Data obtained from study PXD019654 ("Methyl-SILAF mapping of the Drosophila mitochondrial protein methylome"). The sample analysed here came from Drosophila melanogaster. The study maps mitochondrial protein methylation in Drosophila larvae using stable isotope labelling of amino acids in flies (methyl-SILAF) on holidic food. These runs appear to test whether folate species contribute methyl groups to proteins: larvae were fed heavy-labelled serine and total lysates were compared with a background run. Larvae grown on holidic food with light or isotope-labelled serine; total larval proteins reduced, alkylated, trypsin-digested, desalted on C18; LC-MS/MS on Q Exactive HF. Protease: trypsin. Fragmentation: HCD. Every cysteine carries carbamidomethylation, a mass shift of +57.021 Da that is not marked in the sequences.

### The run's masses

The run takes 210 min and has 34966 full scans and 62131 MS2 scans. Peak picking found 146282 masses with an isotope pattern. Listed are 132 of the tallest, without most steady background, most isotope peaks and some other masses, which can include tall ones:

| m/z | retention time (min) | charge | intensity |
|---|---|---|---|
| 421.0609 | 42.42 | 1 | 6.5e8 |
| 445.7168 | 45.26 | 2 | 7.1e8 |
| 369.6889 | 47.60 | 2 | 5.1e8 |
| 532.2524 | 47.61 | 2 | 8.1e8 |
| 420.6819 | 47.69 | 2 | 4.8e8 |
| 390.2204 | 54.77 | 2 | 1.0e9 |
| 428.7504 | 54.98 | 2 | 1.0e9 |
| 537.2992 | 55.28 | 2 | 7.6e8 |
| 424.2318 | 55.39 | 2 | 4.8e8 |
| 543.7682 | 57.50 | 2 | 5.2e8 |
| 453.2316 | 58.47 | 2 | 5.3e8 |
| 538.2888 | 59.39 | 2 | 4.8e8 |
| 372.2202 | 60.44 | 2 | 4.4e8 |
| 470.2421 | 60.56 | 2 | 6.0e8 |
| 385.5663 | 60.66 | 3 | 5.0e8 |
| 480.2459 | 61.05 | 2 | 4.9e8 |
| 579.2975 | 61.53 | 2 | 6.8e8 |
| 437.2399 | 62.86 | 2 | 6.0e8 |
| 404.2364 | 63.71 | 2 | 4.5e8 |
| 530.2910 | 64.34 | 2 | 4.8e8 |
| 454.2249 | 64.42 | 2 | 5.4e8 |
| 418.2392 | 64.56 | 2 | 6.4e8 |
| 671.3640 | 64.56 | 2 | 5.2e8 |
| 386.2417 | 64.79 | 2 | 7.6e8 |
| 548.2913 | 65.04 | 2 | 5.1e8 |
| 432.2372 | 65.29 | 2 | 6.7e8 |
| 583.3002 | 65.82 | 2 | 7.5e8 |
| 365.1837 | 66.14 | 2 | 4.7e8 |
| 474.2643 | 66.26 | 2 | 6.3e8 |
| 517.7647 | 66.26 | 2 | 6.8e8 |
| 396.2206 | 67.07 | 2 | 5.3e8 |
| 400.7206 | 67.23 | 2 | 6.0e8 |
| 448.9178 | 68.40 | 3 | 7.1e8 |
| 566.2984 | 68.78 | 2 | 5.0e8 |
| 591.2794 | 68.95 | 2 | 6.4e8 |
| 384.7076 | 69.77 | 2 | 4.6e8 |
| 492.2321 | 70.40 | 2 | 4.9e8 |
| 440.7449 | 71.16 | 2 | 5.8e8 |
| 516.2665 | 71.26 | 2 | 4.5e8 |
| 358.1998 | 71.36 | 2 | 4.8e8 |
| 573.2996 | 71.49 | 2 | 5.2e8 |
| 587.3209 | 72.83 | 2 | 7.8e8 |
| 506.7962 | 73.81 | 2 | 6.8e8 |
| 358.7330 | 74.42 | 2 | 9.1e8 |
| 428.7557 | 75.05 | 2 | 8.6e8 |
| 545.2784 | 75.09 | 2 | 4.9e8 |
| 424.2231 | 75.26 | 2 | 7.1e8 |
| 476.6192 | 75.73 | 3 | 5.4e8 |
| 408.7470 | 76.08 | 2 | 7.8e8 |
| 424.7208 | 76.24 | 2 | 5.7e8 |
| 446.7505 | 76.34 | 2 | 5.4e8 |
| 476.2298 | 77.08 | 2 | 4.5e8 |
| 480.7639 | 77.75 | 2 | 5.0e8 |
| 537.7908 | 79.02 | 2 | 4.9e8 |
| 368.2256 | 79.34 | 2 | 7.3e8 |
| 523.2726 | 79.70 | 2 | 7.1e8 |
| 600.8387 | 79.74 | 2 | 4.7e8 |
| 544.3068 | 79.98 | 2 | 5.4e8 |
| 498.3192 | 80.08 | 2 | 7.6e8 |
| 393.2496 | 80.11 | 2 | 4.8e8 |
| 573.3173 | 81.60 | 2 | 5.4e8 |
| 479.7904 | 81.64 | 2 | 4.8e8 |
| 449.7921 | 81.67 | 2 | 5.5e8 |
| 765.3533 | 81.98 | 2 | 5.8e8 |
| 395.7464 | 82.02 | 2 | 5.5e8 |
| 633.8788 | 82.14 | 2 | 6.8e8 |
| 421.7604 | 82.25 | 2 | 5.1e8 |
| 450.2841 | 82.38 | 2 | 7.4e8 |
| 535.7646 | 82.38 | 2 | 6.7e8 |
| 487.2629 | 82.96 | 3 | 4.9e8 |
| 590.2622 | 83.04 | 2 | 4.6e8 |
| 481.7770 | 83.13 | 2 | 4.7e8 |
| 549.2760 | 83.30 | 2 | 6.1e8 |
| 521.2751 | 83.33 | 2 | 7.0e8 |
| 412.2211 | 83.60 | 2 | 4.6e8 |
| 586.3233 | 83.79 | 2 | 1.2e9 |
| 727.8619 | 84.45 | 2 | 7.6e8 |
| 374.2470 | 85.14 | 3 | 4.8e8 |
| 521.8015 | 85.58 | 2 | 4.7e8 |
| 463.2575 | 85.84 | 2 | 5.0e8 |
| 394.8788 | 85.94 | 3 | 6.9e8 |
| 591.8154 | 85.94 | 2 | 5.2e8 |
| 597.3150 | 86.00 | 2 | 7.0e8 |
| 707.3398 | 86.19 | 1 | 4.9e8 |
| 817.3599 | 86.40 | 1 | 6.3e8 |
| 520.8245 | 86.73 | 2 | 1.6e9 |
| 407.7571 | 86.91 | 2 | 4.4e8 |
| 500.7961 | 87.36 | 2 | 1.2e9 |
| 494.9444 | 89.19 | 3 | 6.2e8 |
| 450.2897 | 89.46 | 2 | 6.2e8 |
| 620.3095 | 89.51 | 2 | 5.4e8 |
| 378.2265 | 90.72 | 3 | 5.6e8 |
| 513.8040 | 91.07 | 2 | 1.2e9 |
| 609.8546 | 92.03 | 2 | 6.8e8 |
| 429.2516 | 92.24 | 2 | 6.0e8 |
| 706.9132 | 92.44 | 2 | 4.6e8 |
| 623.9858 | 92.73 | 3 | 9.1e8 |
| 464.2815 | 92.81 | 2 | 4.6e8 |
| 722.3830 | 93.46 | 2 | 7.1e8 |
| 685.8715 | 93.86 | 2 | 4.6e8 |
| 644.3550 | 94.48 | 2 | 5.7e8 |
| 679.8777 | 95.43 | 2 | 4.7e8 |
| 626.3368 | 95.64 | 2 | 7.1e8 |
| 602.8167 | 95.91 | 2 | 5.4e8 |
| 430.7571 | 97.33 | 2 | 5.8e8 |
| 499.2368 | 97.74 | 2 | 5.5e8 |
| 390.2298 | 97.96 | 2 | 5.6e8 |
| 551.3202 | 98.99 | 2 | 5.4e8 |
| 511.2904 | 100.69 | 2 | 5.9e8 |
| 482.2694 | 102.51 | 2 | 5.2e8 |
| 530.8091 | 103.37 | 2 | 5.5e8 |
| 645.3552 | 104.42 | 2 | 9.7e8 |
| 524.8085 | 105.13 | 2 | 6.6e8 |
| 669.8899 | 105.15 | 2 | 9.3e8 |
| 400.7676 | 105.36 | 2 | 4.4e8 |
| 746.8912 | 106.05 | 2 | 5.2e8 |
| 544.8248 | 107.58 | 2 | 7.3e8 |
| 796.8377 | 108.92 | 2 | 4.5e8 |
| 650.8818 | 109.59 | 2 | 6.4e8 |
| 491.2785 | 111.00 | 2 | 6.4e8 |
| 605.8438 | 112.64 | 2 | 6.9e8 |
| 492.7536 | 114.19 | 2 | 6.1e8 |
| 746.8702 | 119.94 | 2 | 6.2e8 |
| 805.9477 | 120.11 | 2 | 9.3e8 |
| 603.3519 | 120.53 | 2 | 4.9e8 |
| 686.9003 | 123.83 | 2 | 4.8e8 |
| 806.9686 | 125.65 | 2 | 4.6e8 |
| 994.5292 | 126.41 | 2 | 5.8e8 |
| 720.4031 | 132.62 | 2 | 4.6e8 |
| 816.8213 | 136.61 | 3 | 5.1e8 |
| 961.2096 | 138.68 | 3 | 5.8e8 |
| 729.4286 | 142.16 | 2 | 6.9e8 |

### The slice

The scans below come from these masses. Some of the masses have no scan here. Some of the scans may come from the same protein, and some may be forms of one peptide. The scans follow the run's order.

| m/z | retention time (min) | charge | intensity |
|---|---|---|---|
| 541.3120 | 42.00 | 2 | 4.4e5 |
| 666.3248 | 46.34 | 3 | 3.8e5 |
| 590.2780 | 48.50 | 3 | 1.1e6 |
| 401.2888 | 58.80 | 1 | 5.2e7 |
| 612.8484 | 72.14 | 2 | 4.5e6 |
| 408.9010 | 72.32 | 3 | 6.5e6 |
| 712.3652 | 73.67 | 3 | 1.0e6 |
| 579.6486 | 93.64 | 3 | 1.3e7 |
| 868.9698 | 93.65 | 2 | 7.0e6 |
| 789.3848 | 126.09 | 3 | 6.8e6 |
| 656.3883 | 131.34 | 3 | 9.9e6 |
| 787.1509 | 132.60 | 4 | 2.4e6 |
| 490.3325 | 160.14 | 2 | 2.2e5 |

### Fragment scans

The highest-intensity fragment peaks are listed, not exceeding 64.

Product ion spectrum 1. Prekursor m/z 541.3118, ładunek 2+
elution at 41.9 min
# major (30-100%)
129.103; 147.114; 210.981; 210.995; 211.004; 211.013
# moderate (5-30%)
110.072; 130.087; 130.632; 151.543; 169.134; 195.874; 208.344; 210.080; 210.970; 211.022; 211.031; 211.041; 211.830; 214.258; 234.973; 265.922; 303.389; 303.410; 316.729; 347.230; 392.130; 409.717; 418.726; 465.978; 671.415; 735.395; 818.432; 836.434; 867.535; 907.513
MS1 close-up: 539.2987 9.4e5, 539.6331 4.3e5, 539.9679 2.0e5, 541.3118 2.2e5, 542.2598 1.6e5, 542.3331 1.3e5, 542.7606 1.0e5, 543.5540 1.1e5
Candidate: no confident match

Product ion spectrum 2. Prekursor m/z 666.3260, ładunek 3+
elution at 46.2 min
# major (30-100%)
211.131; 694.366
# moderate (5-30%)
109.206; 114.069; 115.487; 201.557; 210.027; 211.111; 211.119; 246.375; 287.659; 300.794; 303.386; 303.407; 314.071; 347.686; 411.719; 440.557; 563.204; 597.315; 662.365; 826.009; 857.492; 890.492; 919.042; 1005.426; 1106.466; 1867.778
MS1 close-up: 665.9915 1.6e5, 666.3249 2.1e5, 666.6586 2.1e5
Candidate: AREASSNSSDTPVPPSTHR picked at isotope +1
ID confidence: possible
Next best: -
Matched peaks: 211.119 (b2-NH3) | 347.686 (y6++) | 597.315 (y5) | 694.366 (y6) | 890.492 (y8) | 1005.426 (b10) | 1106.466 (b11)

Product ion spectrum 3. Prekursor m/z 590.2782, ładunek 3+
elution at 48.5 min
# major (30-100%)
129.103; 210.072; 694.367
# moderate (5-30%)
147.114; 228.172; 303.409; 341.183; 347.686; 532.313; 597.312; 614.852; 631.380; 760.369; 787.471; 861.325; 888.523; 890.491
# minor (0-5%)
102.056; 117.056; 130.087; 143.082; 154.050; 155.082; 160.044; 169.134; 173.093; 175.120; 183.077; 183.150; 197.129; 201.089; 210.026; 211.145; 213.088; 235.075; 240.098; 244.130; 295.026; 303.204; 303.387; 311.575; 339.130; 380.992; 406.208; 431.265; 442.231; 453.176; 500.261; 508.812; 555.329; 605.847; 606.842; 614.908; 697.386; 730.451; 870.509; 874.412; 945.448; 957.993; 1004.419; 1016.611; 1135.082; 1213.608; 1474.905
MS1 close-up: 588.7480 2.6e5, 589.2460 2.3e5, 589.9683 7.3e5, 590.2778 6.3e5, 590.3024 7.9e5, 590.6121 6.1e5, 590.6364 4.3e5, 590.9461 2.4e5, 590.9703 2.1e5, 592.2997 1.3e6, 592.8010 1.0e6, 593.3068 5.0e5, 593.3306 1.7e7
Candidate: EASSNSSDTPVPPSTHR
ID confidence: probable
Next best: -
Matched peaks: 102.056 (a1) | 173.093 (a2) | 175.120 (y1) | 183.077 (b2-H2O) | 201.089 (b2) | 347.686 (y6++) | 500.261 (y4) | 597.312 (y5) | 694.367 (y6) | 861.325 (b9-H2O) | 890.491 (y8)

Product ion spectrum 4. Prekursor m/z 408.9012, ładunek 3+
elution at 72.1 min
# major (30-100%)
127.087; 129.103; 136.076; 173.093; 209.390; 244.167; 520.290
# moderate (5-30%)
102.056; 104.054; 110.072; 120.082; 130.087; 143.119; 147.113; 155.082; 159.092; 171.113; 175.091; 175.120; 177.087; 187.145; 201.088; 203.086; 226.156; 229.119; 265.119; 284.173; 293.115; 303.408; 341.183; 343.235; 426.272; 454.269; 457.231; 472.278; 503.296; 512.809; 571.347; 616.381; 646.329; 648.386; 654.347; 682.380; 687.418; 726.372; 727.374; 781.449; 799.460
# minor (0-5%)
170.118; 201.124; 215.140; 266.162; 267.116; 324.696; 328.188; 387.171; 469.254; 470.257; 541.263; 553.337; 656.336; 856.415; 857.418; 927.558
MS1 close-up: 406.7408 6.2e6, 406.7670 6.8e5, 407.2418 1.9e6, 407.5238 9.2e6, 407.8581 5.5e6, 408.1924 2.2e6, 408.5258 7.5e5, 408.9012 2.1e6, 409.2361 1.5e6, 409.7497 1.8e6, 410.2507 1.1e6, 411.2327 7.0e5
Candidate: AEPKDIVEVPK
ID confidence: confident
Next best: -
Matched peaks: 102.056 (immonium E) | 129.103 (y1-H2O) | 130.087 (y1-NH3) | 147.113 (y1) | 173.093 (a2) | 201.088 (b2) | 226.156 (y2-H2O) | 244.167 (y2) | 328.188 (DIV internal) | 341.183 (PKD internal) | 343.235 (y3) | 454.269 (y4-H2O) | 457.231 (DIVE internal) | 472.278 (y4) | 512.809 (y9++) | 541.263 (b5) | 553.337 (y5-H2O) | 571.347 (y5) | 654.347 (b6) | 682.380 (PKDIVE internal) | 781.449 (y7-H2O) | 799.460 (y7) | 927.558 (y8)

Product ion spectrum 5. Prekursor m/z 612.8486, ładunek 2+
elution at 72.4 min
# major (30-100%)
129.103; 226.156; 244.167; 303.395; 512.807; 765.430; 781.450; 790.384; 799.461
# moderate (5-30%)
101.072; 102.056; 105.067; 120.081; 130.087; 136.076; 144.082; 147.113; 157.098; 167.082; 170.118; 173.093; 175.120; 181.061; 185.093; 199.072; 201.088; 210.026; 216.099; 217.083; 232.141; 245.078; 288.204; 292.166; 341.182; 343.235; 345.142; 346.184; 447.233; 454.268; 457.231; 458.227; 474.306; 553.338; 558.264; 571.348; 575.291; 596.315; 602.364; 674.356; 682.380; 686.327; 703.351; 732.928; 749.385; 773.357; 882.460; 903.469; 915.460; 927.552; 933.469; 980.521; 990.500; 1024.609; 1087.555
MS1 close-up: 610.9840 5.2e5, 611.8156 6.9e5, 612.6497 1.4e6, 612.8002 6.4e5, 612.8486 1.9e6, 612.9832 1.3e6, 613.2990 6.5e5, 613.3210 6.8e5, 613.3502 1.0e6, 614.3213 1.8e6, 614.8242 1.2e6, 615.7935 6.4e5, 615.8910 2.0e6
Same neutral mass as scan 4, in a different charge state and at about the same time. Shared peaks include scan 4's b2, y1, y2, y3, y5, y7, y8 and y9++.
Candidate: AEPKDIVEVPK
ID confidence: confident
Next best: -
Matched peaks: 102.056 (immonium E) | 129.103 (y1-H2O) | 130.087 (y1-NH3) | 147.113 (y1) | 173.093 (a2) | 201.088 (b2) | 226.156 (y2-H2O) | 244.167 (y2) | 341.182 (PKD internal) | 343.235 (y3) | 454.268 (y4-H2O) | 457.231 (DIVE internal) | 512.807 (y9++) | 553.338 (y5-H2O) | 571.348 (y5) | 682.380 (PKDIVE internal) | 781.450 (y7-H2O) | 799.461 (y7) | 882.460 (b8) | 927.552 (y8) | 1024.609 (y9)
Probably mixed in: YKSEQLPSISQQTNGR, 3+, precursor 612.65. Ions: 175.120 (y1) | 232.141 (y2) | 292.166 (b2) | 346.184 (y3) | 447.233 (y4) | 575.291 (y5) | 703.351 (y6) | 749.385 (b6) | 790.384 (y7) | 903.469 (y8) | 933.469 (b8) | 990.500 (y9) | 1087.555 (y10)

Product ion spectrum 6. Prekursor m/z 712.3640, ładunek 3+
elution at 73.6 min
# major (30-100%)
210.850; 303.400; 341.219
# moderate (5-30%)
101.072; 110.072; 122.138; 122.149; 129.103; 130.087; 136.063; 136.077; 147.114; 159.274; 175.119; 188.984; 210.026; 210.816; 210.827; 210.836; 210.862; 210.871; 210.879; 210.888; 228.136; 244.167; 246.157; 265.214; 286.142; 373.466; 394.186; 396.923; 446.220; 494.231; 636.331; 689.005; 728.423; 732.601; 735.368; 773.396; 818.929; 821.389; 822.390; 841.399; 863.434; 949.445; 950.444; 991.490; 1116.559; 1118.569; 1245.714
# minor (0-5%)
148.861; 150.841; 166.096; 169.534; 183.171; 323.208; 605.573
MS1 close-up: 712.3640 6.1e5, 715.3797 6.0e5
Candidate: RKHENTYTLQQQIDMTK picked at isotope +1
ID confidence: probable
Next best: -
Matched peaks: 101.072 (immonium Q) | 110.072 (immonium H) | 129.103 (y1-H2O) | 130.087 (y1-NH3) | 136.077 (immonium Y) | 147.114 (y1) | 494.231 (y4) | 636.331 (b10++) | 735.368 (y6) | 863.434 (y7) | 991.490 (y8)

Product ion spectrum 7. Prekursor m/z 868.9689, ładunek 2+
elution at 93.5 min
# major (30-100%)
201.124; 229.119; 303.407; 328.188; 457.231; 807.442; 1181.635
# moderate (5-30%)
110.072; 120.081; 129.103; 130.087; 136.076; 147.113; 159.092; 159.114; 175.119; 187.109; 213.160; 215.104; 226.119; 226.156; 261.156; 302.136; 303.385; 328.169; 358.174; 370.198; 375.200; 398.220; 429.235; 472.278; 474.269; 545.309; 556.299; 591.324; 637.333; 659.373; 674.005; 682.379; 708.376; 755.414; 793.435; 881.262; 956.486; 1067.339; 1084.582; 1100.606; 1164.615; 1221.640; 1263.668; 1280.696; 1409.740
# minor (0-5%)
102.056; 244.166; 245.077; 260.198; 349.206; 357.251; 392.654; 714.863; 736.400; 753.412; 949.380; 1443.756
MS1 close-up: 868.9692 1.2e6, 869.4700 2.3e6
Candidate: DIVEVPKGYVYVNNK
ID confidence: confident
Next best: -
Matched peaks: 102.056 (immonium E) | 129.103 (y1-H2O) | 130.087 (y1-NH3) | 136.076 (immonium Y) | 147.113 (y1) | 201.124 (a2) | 213.160 (IV internal) | 226.156 (PK internal) | 229.119 (b2) | 261.156 (y2) | 328.188 (b3) | 358.174 (y3-NH3) | 375.200 (y3) | 429.235 (a4) | 457.231 (b4) | 474.269 (y4) | 545.309 (PKGYV internal) | 556.299 (b5) | 591.324 (y10++) | 637.333 (y5) | 708.376 (PKGYVY internal) | 736.400 (y6) | 956.486 (y8) | 1084.582 (y9) | 1100.606 (b10) | 1164.615 (y10-NH3) | 1181.635 (y10) | 1263.668 (b11) | 1280.696 (y11) | 1409.740 (y12)

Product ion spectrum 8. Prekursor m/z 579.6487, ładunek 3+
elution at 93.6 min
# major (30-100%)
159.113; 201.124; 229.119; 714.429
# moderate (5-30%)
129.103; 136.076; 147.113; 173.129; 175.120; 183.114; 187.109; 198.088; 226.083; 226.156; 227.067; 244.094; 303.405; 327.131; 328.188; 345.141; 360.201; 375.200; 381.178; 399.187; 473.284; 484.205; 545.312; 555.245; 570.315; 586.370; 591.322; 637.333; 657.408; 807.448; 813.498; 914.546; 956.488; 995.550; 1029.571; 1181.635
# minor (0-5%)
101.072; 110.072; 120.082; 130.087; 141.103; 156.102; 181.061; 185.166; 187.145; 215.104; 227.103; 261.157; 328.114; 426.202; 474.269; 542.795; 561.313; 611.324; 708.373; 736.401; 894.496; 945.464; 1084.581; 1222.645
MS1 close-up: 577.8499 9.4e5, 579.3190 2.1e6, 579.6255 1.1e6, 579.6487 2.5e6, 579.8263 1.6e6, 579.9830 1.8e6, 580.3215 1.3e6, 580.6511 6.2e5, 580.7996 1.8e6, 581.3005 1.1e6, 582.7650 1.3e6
The same neutral mass as scan 7, at another charge and at about the same time. The peaks in common include scan 7's y3, y4, y5, y6, y8, y9, y10 and y10++.
Candidate: DIVEVPKGYVYVNNK
ID confidence: confident
Next best: -
Matched peaks: 129.103 (y1-H2O) | 130.087 (y1-NH3) | 136.076 (immonium Y) | 147.113 (y1) | 201.124 (a2) | 229.119 (b2) | 261.157 (y2) | 328.188 (b3) | 375.200 (y3) | 426.202 (YVY internal) | 474.269 (y4) | 542.795 (y9++) | 545.312 (PKGYV internal) | 591.322 (y10++) | 637.333 (y5) | 708.373 (PKGYVY internal) | 736.401 (y6) | 956.488 (y8) | 1084.581 (y9) | 1181.635 (y10)
Probably mixed in: QDTVGALLANR, 2+, precursor 579.32. Ions: 175.120 (y1) | 244.094 (b2) | 345.141 (b3) | 360.201 (y3) | 473.284 (y4) | 586.370 (y5) | 657.408 (y6) | 714.429 (y7) | 813.498 (y8) | 914.546 (y9) | 1029.571 (y10)

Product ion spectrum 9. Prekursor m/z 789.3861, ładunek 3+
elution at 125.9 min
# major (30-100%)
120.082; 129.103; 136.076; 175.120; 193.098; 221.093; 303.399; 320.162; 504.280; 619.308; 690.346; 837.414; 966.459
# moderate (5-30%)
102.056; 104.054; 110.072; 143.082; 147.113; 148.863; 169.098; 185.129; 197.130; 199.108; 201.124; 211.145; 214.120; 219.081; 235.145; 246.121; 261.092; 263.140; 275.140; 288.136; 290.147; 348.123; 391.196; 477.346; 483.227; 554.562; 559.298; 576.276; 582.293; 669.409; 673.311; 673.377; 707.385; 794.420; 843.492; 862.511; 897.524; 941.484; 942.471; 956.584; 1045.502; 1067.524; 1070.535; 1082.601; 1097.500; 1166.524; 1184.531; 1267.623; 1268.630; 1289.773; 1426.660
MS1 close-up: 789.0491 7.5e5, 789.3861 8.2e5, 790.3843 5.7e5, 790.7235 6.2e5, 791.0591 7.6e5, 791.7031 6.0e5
Candidate: GYVYVNNKELSMEFADITDR picked at isotope +2
ID confidence: confident
Next best: -
Matched peaks: 102.056 (immonium E) | 104.054 (immonium M) | 120.082 (immonium F) | 136.076 (immonium Y) | 175.120 (y1) | 193.098 (a2) | 201.124 (LS internal) | 214.120 (VN internal) | 219.081 (SM internal) | 221.093 (b2) | 235.145 (YV-CO internal) | 261.092 (ME internal) | 263.140 (YV internal) | 290.147 (y2) | 320.162 (b3) | 348.123 (SME internal) | 391.196 (y3) | 483.227 (b4) | 504.280 (y4) | 582.293 (b5) | 619.308 (y5) | 690.346 (y6) | 837.414 (y7) | 966.459 (y8) | 1067.524 (b9) | 1097.500 (y9) | 1166.524 (y10-H2O) | 1184.531 (y10) | 1426.660 (y12)

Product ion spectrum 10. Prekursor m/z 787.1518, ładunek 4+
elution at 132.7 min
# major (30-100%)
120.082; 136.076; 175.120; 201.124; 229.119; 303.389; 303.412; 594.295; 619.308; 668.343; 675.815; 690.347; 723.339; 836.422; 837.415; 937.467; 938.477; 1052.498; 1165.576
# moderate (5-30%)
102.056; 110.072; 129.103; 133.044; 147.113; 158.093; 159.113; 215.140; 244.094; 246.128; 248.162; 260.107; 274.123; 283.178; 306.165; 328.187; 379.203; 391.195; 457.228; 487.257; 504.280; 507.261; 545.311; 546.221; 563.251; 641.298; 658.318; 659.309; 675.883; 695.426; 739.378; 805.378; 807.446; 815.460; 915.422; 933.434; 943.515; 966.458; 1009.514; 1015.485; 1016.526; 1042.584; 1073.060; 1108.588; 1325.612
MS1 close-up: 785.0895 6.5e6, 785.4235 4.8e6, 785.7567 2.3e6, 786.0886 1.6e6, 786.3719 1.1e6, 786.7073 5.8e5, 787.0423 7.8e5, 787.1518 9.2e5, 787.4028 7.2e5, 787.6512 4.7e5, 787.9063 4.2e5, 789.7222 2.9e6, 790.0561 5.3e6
Candidate: DIVEVPKGYVYVNNKELSMEFADITDR picked at isotope +1
ID confidence: probable
Next best: -
Matched peaks: 102.056 (immonium E) | 120.082 (immonium F) | 136.076 (immonium Y) | 158.093 (y1-NH3) | 175.120 (y1) | 201.124 (a2) | 229.119 (b2) | 283.178 (PKG internal) | 328.187 (b3) | 391.195 (y3) | 457.228 (b4) | 487.257 (y4-NH3) | 504.280 (y4) | 545.311 (PKGYV internal) | 619.308 (y5) | 690.347 (y6) | 837.415 (y7) | 966.458 (y8)

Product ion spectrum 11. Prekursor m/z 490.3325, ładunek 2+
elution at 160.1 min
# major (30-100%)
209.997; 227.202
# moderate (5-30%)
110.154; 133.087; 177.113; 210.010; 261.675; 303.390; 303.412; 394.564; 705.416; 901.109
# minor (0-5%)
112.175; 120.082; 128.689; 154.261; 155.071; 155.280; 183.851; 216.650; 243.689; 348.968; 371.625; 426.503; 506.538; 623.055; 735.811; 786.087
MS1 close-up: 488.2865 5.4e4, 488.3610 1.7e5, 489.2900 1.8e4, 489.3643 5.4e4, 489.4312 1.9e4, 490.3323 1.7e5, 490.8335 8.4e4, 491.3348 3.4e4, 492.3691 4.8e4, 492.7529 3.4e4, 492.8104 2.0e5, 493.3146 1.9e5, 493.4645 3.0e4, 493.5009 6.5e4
Candidate: no reliable match

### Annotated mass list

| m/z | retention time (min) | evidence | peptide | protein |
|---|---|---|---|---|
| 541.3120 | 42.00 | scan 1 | not assigned | - |
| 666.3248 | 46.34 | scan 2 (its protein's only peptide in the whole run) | AREASSNSSDTPVPPSTHR picked at isotope +1 (uncertain) | GEO07775p1 (Q9VPN3), if the peptide is right (rests on one peptide) |
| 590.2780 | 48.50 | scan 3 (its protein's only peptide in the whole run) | EASSNSSDTPVPPSTHR | GEO07775p1 (Q9VPN3) (rests on one peptide) |
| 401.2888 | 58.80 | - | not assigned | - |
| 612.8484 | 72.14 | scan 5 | AEPKDIVEVPK | ND-23 |
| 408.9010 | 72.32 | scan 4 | AEPKDIVEVPK | ND-23 |
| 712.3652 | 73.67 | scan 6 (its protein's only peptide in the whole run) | RKHENTYTLQQQIDMTK picked at isotope +1 | GEO07775p1 (Q9VPN3) (rests on one peptide) |
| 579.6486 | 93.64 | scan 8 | DIVEVPKGYVYVNNK | ND-23 |
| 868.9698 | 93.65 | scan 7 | DIVEVPKGYVYVNNK | ND-23 |
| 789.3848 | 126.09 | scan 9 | GYVYVNNKELSMEFADITDR picked at isotope +2 | ND-23 |
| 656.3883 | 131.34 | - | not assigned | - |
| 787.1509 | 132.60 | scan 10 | DIVEVPKGYVYVNNKELSMEFADITDR picked at isotope +1 | ND-23 |
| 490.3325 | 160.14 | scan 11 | not assigned | - |

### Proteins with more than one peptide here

- Scans 3 and 6: 2 peptides of GEO07775p1 (Dmel\CG11562, Q9VPN3). These scans cover residues 48-64 and 70-86 of its 125 residues. Scan 2 may belong here too.
- Scans 4, 5, 7, 8, 9 and 10: 4 peptides of NADH dehydrogenase (ubiquinone) 23 kDa subunit (ND-23, Q9VF27). These scans cover residues 31-61 of its 217 residues.